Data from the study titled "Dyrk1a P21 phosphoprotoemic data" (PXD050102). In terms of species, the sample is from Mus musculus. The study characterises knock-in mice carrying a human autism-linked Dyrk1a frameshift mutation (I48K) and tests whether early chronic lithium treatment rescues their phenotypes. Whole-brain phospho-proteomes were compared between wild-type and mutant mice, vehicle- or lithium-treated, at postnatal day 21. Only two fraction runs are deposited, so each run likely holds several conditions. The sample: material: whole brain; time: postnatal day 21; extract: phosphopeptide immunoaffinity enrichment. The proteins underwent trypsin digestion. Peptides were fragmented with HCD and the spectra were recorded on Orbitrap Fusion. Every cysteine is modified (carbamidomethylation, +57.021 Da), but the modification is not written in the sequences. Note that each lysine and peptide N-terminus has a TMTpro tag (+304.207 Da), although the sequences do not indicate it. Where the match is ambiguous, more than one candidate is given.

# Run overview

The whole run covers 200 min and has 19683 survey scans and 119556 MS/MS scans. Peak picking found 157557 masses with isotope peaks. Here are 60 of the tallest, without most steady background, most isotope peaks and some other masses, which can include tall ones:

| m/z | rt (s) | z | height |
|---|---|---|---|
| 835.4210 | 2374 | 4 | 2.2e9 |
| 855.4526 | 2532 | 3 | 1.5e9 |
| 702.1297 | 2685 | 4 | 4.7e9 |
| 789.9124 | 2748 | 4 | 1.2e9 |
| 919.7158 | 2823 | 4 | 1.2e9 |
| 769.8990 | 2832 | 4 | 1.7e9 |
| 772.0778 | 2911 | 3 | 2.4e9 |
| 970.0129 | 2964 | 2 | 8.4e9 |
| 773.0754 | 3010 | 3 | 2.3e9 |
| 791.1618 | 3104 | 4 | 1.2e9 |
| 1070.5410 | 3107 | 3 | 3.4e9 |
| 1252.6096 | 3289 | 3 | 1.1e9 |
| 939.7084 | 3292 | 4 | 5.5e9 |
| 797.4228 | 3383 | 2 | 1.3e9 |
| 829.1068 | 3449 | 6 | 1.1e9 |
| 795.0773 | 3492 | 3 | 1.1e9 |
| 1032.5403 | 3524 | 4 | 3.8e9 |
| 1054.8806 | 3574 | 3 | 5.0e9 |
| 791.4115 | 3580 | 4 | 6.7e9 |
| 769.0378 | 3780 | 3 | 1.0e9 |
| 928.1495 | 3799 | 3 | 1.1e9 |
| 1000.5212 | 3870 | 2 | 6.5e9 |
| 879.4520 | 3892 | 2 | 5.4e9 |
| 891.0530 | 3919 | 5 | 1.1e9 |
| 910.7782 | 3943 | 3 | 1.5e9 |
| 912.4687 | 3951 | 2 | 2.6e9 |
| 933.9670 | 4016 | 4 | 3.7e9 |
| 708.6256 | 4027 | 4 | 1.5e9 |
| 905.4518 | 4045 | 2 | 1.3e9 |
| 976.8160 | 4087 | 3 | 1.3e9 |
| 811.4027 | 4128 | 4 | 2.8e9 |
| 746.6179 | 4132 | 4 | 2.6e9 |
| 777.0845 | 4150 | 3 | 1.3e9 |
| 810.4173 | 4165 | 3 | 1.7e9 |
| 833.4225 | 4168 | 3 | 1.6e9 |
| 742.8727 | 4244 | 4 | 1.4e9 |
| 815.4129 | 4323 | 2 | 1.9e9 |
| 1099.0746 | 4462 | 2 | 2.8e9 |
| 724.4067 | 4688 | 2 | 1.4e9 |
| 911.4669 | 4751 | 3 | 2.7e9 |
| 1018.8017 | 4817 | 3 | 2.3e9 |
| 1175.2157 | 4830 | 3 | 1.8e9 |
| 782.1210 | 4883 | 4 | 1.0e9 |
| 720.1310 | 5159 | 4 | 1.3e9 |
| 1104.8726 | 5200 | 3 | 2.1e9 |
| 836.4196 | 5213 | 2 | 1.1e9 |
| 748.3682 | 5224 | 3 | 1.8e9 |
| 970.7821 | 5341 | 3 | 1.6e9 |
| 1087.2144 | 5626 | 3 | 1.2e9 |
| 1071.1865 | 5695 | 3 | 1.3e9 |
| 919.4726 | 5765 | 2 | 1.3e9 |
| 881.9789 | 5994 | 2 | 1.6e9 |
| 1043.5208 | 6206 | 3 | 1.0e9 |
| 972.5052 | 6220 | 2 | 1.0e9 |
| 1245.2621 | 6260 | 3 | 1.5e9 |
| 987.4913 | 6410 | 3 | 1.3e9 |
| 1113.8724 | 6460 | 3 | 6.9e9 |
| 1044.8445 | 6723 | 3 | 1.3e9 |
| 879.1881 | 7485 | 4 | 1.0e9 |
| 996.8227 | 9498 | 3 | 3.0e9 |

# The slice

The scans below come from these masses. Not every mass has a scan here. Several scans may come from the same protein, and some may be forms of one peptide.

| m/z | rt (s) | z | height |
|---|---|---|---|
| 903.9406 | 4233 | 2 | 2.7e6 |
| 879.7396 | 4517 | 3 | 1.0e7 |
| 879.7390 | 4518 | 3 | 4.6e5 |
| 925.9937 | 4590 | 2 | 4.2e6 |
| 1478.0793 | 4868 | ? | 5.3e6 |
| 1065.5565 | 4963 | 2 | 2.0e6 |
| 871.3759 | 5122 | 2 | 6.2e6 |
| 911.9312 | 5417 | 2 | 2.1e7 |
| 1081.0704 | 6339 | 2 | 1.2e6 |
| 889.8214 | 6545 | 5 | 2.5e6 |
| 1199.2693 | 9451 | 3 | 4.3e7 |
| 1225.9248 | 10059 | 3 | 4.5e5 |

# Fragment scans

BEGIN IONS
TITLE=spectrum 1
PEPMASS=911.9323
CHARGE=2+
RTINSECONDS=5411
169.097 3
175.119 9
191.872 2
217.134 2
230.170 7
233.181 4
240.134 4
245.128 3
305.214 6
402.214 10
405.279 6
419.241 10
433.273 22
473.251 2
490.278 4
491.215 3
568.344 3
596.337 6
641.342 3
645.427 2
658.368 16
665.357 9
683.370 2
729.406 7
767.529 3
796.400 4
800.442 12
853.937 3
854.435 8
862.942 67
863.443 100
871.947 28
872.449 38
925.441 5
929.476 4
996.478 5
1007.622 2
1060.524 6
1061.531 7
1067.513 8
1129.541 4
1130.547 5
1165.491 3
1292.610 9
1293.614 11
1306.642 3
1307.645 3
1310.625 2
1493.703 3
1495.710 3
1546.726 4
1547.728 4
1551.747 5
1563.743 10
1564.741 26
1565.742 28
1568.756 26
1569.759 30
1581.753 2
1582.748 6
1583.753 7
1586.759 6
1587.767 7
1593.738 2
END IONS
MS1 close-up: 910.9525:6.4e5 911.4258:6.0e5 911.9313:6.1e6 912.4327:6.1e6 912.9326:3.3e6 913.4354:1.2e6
Labelled peaks:
y1 +R: 175.12
y3 +PF: 419.24
y4 +A: 490.28
y6 +PA: 658.37
y7 +A: 729.41
y8 +A: 800.44
y10 +ME: 1060.52
b1 +Q: 433.27
b2 +Y: 596.34
b7: 1165.49
y3-NH3: 402.21
y4-NH3: 473.25
y6-NH3: 641.34
y11-H3PO4: 1129.54
y12-H3PO4: 1292.61
b3-H3PO4: 665.36
b4-H3PO4: 796.40
b5-H3PO4: 925.44
b6-H3PO4: 996.48
b7-H3PO4: 1067.51
b10-H3PO4: 1306.64
a1: 405.28
a2: 568.34
precursor-H3PO4^2+: 862.94
int. AAP: 240.13
intact tag: 305.21
precursor-H3PO4^2+ isotope: 863.44
y10 isotope: 1061.53
y11-H3PO4 isotope: 1130.55
y12-H3PO4 isotope: 1293.61
b10-H3PO4 isotope: 1307.65
Ranked matches:
  QYS[Phospho]MEAAPAAPFR - firm, 99%
Source protein: Ras/Rap GTPase-activating protein SynGAP (Syngap1, F6SEU4)

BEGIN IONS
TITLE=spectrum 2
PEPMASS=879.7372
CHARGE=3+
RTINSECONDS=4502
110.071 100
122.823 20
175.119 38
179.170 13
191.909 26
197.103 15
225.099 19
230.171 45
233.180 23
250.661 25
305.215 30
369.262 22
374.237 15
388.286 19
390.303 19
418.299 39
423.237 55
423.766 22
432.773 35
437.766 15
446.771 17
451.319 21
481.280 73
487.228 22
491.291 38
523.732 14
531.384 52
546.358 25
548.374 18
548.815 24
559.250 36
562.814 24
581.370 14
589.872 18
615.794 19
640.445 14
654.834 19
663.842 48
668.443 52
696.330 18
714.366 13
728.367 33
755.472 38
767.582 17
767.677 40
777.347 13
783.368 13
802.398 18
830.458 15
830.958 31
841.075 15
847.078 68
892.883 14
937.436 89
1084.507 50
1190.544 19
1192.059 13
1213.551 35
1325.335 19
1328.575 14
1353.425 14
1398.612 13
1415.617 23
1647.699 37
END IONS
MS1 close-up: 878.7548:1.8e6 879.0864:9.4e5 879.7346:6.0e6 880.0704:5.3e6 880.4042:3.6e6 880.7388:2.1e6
Labelled peaks:
y1 +R: 175.12
y3 +FT: 423.24
y6 +GTD: 696.33
y7 +S: 783.37
y9 +GP: 937.44
y10 +F: 1084.51
y11 +E: 1213.55
y12 +D: 1328.58
y13 +S: 1415.62
b1 +I: 418.30
b2 +L: 531.38
b3 +H: 668.44
b4 +S: 755.47
b5^2+ +H: 446.77
b10^2+: 777.35
y15-H3PO4: 1647.70
y16-H3PO4^2+: 892.88
b5-H2O^2+: 437.77
b6-H3PO4^2+: 481.28
b7-H3PO4^2+: 562.81
b9-H3PO4^2+: 663.84
b10-H3PO4^2+: 728.37
a1: 390.30
a3: 640.45
precursor-H3PO4^3+: 847.08
int. HS-CO: 197.10
int. HS: 225.10
immonium H: 110.07
intact tag: 305.22
Ranked matches:
  ILHSHS[Phospho]YSDEFGPSGTDFTR - firm, 98%
Source protein: Ras/Rap GTPase-activating protein SynGAP (Syngap1, F6SEU4)

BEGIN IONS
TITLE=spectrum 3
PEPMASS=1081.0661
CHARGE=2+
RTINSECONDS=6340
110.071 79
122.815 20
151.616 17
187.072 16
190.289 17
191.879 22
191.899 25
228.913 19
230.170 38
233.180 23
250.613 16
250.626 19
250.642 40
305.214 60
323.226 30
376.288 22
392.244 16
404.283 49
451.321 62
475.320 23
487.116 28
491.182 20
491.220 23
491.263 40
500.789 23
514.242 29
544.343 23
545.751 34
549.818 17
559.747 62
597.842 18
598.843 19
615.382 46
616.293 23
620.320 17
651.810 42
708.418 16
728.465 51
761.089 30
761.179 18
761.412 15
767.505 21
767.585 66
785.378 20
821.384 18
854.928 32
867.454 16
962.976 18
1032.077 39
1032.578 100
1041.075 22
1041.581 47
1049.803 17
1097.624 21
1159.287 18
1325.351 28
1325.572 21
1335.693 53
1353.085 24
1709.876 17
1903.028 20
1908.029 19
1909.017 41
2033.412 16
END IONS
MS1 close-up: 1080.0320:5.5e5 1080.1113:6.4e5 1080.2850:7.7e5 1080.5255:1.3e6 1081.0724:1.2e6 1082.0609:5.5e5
Labelled peaks:
y1 +K: 451.32
y3 +QE: 708.42
y9: 1335.69
b1 +V: 404.28
b2 +A: 475.32
b3-H3PO4: 544.34
b4-H3PO4: 615.38
b5-H3PO4: 728.47
a1: 376.29
precursor-H3PO4^2+: 1032.08
intact tag: 305.21
Ranked matches:
  VAS[Phospho]ALPGMENVQEK - firm, 99%
Source protein: Ras-related protein Rab-6B (Rab6b, P61294)

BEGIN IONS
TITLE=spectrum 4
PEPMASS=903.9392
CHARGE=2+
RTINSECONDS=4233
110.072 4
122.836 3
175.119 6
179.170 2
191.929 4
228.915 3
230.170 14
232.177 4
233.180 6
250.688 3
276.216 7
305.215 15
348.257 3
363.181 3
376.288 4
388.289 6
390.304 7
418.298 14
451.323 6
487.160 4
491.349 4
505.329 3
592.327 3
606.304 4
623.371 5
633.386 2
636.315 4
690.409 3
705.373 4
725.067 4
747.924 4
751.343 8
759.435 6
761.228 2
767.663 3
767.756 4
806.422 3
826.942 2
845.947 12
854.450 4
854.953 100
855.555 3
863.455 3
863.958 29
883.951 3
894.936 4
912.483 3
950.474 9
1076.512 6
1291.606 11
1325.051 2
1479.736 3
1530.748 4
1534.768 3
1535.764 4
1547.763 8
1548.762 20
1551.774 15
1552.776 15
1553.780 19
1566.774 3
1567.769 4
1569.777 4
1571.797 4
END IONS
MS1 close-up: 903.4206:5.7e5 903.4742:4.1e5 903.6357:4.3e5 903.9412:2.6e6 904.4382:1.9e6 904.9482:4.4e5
Labelled peaks:
y1 +R: 175.12
y3 +GM: 363.18
y6 +TAA: 606.30
y8 +SI: 806.42
y10 +GS: 950.47
b1 +L: 418.30
b2 +S: 505.33
b3 +Q: 633.39
b4 +G: 690.41
y12-H3PO4: 1076.51
y14-H3PO4: 1291.61
b5-H3PO4: 759.44
b14-H3PO4: 1534.77
a1: 390.30
precursor-H3PO4^2+: 854.95
precursor-H2O^2+: 894.94
intact tag: 305.22
b14-H3PO4 isotope: 1535.76
Ranked matches:
  LSQGS[Phospho]GSSITAAGMR - firm, 98%
Source protein: Ras/Rap GTPase-activating protein SynGAP (Syngap1, F6SEU4)

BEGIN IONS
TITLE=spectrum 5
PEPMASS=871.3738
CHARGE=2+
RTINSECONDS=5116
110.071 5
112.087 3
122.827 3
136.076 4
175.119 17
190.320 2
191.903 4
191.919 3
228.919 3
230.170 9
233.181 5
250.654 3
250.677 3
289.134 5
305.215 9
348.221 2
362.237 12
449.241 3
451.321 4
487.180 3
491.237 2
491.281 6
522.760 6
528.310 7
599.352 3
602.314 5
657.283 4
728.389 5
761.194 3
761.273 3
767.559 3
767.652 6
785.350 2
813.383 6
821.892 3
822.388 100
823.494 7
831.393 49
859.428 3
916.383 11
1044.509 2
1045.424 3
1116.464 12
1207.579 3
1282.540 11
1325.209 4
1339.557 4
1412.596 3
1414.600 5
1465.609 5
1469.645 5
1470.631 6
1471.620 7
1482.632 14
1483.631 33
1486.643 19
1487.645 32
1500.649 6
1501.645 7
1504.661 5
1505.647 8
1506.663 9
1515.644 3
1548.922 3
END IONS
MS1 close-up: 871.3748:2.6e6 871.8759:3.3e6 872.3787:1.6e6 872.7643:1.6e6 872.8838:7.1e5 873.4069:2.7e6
Labelled peaks:
y1 +R: 175.12
y5: 657.28
y6 +Q: 785.35
y7 +M: 916.38
y8 +E: 1045.42
y9 +A: 1116.46
b1 +G: 362.24
y2-NH3: 289.13
y11-H3PO4: 1282.54
b3-H3PO4: 528.31
b4-H3PO4: 599.35
b5-H3PO4: 728.39
b6-H3PO4: 859.43
b8-H3PO4: 1044.51
b9-H3PO4: 1207.58
b11-H3PO4: 1469.65
precursor-H3PO4^2+: 822.39
immonium R-NH3: 112.09
immonium Y: 136.08
intact tag: 305.22
Ranked matches:
  GPS[Phospho]AEMQGYMMR - firm, 99%
Source protein: Ras/Rap GTPase-activating protein SynGAP (Syngap1, F6SEU4)

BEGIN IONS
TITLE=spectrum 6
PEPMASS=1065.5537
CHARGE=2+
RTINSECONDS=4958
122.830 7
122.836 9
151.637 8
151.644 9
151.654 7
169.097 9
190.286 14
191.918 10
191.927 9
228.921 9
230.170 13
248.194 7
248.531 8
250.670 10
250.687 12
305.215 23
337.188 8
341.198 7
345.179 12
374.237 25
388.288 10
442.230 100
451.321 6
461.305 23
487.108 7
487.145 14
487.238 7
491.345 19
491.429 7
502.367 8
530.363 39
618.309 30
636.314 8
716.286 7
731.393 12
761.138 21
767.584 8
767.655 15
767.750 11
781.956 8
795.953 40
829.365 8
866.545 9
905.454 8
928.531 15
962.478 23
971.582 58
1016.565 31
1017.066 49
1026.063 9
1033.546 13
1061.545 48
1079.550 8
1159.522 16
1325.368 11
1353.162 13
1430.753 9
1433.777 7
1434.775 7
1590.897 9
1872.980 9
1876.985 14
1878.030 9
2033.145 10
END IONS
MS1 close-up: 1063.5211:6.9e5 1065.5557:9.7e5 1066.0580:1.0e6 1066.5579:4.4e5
Labelled peaks:
y4: 345.18
y5 +P: 442.23
y7 +PK: 971.58
b3 +S[Phospho]ED: 716.29
b4 +L: 829.37
b8: 1159.52
b3-H3PO4: 618.31
b4-H3PO4: 731.39
b6-H3PO4: 905.45
b7-H3PO4: 962.48
b8-H3PO4: 1061.55
b10-H3PO4: 1590.90
b10-H3PO4^2+: 795.95
b13-H3PO4^2+: 928.53
precursor-H3PO4^2+: 1016.57
int. PA: 169.10
int. PPAA: 337.19
int. PK-CO: 502.37
int. PK: 530.36
int. PKPPAA: 866.55
intact tag: 305.22
precursor-H3PO4^2+ isotope: 1017.07
Ranked matches:
  S[Phospho]EDLSSGVPKPPAAS - firm, 99%
Source protein: Ras/Rap GTPase-activating protein SynGAP (Syngap1, F6SEU4)

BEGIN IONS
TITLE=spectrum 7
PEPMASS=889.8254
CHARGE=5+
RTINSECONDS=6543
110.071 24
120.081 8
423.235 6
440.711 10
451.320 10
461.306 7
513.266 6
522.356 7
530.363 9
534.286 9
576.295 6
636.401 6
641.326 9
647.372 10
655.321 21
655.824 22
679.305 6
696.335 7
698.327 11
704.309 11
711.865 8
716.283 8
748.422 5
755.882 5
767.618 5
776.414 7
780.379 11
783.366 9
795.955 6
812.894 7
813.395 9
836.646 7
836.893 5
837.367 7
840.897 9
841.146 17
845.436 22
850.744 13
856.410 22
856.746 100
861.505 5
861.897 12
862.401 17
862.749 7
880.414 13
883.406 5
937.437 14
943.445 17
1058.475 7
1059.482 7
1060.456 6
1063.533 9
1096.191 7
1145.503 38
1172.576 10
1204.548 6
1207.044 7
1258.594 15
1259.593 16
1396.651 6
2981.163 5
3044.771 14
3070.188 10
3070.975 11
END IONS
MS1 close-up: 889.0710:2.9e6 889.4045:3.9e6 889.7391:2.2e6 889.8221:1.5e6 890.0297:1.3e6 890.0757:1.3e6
Labelled peaks:
y3 +FTR: 423.24
y6 +GTD: 696.34
y7 +S: 783.37
y8 +P: 880.41
y8^2+: 440.71
y9 +G: 937.44
b3 +S[Phospho]ED: 716.28
b7: 1060.46
y6-NH3: 679.31
y8-H2O: 862.40
b10-H3PO4^2+: 795.96
immonium H: 110.07
immonium F: 120.08
Ranked matches:
  S[Phospho]EDLSSGVPKPPAASILHSHSY[Phospho]SDEFGPSGTDFTR with an M+1 precursor - speculative, 15%
  S[Phospho]EDLSSGVPKPPAASILHSHS[Phospho]YSDEFGPSGTDFTR with an M+1 precursor - speculative, 10%
  S[Phospho]EDLSSGVPKPPAASILHSHSYS[Phospho]DEFGPSGTDFTR with an M+1 precursor - speculative, 10%
  S[Phospho]EDLSSGVPKPPAASILHS[Phospho]HSYSDEFGPSGTDFTR with an M+1 precursor - speculative, 10%
Source protein: Ras/Rap GTPase-activating protein SynGAP (Syngap1, F6SEU4), if the peptide is right

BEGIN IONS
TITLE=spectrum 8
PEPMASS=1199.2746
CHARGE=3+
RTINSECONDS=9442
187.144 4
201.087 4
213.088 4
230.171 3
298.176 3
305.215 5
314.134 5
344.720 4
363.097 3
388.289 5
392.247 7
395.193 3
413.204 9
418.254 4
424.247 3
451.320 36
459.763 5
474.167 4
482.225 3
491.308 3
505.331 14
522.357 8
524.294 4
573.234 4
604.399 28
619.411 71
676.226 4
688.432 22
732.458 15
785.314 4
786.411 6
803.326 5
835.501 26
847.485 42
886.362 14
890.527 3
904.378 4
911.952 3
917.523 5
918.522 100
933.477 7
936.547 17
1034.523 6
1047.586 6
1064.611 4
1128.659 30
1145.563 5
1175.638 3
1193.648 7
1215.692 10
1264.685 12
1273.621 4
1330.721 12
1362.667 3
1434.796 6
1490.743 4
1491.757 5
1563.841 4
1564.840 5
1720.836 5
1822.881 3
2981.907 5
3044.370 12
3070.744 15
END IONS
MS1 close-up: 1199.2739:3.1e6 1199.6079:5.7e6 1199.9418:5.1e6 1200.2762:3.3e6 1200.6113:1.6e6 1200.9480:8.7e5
Labelled peaks:
y1 +K: 451.32
y2 +A: 522.36
y3 +P: 619.41
y4 +S[Phospho]: 786.41
y5 +F: 933.48
y6 +T: 1034.52
y9 +AEQ: 1362.67
b1 +S: 392.25
b2 +L: 505.33
b3 +V: 604.40
b4 +Q: 732.46
b5 +D: 847.49
b6 +A: 918.52
b8 +PL: 1128.66
b9 +S: 1215.69
b10 +D: 1330.72
b11 +C: 1490.74
b13 +TE: 1720.84
y4-H3PO4: 688.43
y4-H3PO4^2+: 344.72
y5-H3PO4: 835.50
y5-H3PO4^2+: 418.25
y6-H3PO4: 936.55
y7-H3PO4: 1064.61
y7-NH3: 1145.56
y8-H3PO4: 1193.65
y8-H2O: 1273.62
y9-H3PO4: 1264.69
y11-H3PO4: 1434.80
y12-H3PO4: 1563.84
a6: 890.53
int. AE: 201.09
int. PLS: 298.18
int. SDC: 363.10
int. PLSD: 413.20
int. PLSDC: 573.23
intact tag: 305.22
b11 isotope: 1491.76
y12-H3PO4 isotope: 1564.84
Ranked matches:
  SLVQDAPLSDCTETIEGLAEQTFS[Phospho]PAK - good, 90%
Source protein: Alpha-adducin (Add1, E9Q1K3)

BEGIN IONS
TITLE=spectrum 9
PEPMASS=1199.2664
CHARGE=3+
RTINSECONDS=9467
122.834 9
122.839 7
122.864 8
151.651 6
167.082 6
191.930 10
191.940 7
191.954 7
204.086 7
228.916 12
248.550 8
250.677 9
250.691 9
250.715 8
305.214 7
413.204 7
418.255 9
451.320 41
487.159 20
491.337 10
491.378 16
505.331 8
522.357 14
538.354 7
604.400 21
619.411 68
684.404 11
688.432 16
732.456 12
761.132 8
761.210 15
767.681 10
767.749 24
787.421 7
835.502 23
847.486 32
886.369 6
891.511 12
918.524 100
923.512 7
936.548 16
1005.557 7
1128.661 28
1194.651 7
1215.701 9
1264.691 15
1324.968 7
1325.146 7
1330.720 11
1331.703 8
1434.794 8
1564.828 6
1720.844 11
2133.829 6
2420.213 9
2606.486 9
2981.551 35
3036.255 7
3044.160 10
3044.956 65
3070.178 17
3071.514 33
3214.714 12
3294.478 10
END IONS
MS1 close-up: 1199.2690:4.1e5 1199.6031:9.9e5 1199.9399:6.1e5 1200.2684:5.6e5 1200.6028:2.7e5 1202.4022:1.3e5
The same precursor as scan 8 and at about the same time. The peaks in common include that scan's b6, b8, b9, b10, b13, y1, y2 and y3.
Labelled peaks:
y1 +K: 451.32
y2 +A: 522.36
y3 +P: 619.41
b2 +SL: 505.33
b3 +V: 604.40
b4 +Q: 732.46
b5 +D: 847.49
b6 +A: 918.52
b8 +PL: 1128.66
b9 +S: 1215.70
b10 +D: 1330.72
b13 +CTE: 1720.84
y4-H3PO4: 688.43
y5-H3PO4: 835.50
y5-H3PO4^2+: 418.26
y6-H3PO4: 936.55
y9-H3PO4: 1264.69
y11-H3PO4: 1434.79
int. PLSD: 413.20
intact tag: 305.21
Ranked matches:
  SLVQDAPLSDCTETIEGLAEQTFS[Phospho]PAK - firm, 99%
Source protein: Alpha-adducin (Add1, E9Q1K3)

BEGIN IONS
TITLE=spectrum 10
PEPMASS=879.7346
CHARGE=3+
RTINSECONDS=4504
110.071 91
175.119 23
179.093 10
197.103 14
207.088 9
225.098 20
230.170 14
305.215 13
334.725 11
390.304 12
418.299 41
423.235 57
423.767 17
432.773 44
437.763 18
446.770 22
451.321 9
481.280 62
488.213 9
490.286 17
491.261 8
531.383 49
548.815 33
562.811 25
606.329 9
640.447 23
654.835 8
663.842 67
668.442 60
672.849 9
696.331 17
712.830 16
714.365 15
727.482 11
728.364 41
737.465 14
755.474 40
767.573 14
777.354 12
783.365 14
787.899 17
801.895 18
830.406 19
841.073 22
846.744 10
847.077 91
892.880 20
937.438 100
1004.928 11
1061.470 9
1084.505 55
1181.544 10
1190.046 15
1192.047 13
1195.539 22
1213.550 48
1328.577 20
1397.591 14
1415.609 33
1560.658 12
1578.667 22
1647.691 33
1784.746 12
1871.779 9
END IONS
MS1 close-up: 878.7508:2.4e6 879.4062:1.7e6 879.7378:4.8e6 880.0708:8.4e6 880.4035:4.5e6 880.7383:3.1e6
Same precursor as scan 2 and at about the same time. The peaks in common include scan 2's y3, y6, y7, y9, y10, y11, y12 and y13.
Labelled peaks:
y1 +R: 175.12
y3 +FT: 423.24
y6 +GTD: 696.33
y7 +S: 783.37
y9 +GP: 937.44
y10 +F: 1084.51
y11 +E: 1213.55
y12 +D: 1328.58
y13 +S: 1415.61
y14 +Y: 1578.67
b1 +I: 418.30
b2 +L: 531.38
b3 +H: 668.44
b3^2+: 334.73
b4 +S: 755.47
b5^2+ +H: 446.77
b9^2+: 712.83
b10^2+ +E: 777.35
y11-H2O: 1195.54
y13-H2O: 1397.59
y14-H2O: 1560.66
y15-H3PO4: 1647.69
y16-H3PO4: 1784.75
y16-H3PO4^2+: 892.88
y17-H3PO4: 1871.78
y18-H3PO4^2+: 1004.93
y19-H3PO4^2+: 1061.47
b4-H2O: 737.47
b5-H2O^2+: 437.76
b6-H3PO4^2+: 481.28
b7-H3PO4^2+: 562.81
b8-H3PO4^2+: 606.33
b9-H3PO4^2+: 663.84
b10-H3PO4^2+: 728.36
b11-H3PO4^2+: 801.90
b12-H3PO4^2+: 830.41
a1: 390.30
a3: 640.45
a4: 727.48
precursor-H3PO4^3+: 847.08
int. HS-CO: 197.10
int. HS-H2O: 207.09
int. HS: 225.10
immonium H: 110.07
intact tag: 305.22
Ranked matches:
  ILHSHS[Phospho]YSDEFGPSGTDFTR - good, 95%
Source protein: Ras/Rap GTPase-activating protein SynGAP (Syngap1, F6SEU4)

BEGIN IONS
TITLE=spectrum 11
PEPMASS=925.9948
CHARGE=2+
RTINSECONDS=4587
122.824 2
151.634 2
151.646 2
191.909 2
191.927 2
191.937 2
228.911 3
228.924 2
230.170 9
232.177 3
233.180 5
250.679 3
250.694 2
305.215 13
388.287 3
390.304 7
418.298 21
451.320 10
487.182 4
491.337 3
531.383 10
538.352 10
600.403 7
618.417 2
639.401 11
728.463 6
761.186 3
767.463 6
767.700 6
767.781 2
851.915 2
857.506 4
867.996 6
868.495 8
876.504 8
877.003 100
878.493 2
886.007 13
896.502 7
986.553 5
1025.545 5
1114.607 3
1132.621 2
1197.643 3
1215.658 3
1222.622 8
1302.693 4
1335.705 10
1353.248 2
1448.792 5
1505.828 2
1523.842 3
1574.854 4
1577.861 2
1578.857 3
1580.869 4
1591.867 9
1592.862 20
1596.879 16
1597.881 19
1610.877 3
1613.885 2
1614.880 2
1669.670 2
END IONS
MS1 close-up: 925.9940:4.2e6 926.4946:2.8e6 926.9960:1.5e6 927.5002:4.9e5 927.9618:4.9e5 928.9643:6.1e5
Labelled peaks:
y1 +K: 451.32
y2 +S: 538.35
y3 +T: 639.40
y4 +Q: 767.46
y5 +E: 896.50
y6 +E: 1025.55
b1 +L: 418.30
b2 +L: 531.38
y5-H2O: 878.49
y8-H3PO4: 1222.62
y9-H3PO4: 1335.71
b3-H3PO4: 600.40
b4-H3PO4: 728.46
b5-H3PO4: 857.51
b6-H3PO4: 986.55
b7-H3PO4: 1114.61
b8-H3PO4: 1215.66
b9-H3PO4: 1302.69
a1: 390.30
precursor-H3PO4^2+: 877.00
intact tag: 305.22
Ranked matches:
  LLS[Phospho]QEEQTSK - firm, 99%
Source protein: Ras/Rap GTPase-activating protein SynGAP (Syngap1, F6SEU4)

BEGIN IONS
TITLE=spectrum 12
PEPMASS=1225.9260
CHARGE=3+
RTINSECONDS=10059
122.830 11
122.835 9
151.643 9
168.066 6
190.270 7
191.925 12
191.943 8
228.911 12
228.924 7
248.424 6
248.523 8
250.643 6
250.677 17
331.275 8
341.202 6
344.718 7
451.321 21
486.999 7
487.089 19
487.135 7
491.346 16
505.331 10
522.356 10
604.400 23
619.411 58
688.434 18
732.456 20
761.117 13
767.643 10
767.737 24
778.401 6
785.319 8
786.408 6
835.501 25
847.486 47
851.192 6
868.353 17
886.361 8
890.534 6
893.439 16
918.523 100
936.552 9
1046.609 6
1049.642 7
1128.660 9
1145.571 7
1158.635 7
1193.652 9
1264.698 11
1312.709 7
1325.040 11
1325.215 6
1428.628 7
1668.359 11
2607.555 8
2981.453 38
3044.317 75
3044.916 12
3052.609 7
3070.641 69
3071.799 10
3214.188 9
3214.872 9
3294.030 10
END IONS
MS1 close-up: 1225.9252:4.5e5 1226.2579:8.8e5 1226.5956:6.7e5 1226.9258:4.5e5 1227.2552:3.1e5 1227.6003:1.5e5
Relative to scan 8, the neutral mass is about 79.95 Da heavier. Shared peaks include that scan's b4, b5, b6, b8, y1, y2, y3 and y4.
Labelled peaks:
y1 +K: 451.32
y2 +A: 522.36
y3 +P: 619.41
y4 +S[Phospho]: 786.41
b2 +SL: 505.33
b3 +V: 604.40
b4 +Q: 732.46
b5 +D: 847.49
b6 +A: 918.52
b8 +PL: 1128.66
y4-H3PO4: 688.43
y4-H3PO4^2+: 344.72
y5-H3PO4: 835.50
y6-H3PO4: 936.55
y8-H3PO4: 1193.65
y9-H3PO4: 1264.70
b10-H3PO4: 1312.71
a6: 890.53
Ranked matches:
  SLVQDAPLS[Phospho]DCTETIEGLAEQTFS[Phospho]PAK - fair, 75%
  SLVQDAPLSDCTET[Phospho]IEGLAEQTFS[Phospho]PAK - speculative, 10%
  SLVQDAPLSDCT[Phospho]ETIEGLAEQTFS[Phospho]PAK - speculative, 10%
Source protein: Alpha-adducin (Add1, E9Q1K3)

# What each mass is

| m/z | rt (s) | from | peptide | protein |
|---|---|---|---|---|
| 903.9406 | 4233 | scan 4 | LSQGS[Phospho]GSSITAAGMR | Syngap1 |
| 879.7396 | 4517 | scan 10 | ILHSHS[Phospho]YSDEFGPSGTDFTR | Syngap1 |
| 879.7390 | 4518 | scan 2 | ILHSHS[Phospho]YSDEFGPSGTDFTR | Syngap1 |
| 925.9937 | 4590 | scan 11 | LLS[Phospho]QEEQTSK | Syngap1 |
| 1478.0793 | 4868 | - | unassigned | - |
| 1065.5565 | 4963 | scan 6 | S[Phospho]EDLSSGVPKPPAAS | Syngap1 |
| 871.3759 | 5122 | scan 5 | GPS[Phospho]AEMQGYMMR | Syngap1 |
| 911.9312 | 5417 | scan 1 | QYS[Phospho]MEAAPAAPFR | Syngap1 |
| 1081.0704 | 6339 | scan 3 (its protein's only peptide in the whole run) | VAS[Phospho]ALPGMENVQEK | Rab6b (rests on one peptide) |
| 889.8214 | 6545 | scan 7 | S[Phospho]EDLSSGVPKPPAASILHSHSY[Phospho]SDEFGPSGTDFTR with an M+1 precursor (only a guess) | Syngap1, if the peptide is right |
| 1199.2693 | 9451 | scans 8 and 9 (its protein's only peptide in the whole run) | SLVQDAPLSDCTETIEGLAEQTFS[Phospho]PAK | Add1 (rests on one peptide) |
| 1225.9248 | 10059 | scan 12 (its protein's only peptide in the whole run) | SLVQDAPLS[Phospho]DCTETIEGLAEQTFS[Phospho]PAK (site uncertain) | Add1 (rests on one peptide) |

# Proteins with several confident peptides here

- Scans 1, 2, 4, 5, 6, 10 and 11: 6 peptides of Ras/Rap GTPase-activating protein SynGAP (Syngap1, F6SEU4). These scans cover residues 115-127, 750-761, 891-905, 985-1019 and 1220-1229 of its 1340 residues. Scan 7 may belong here too.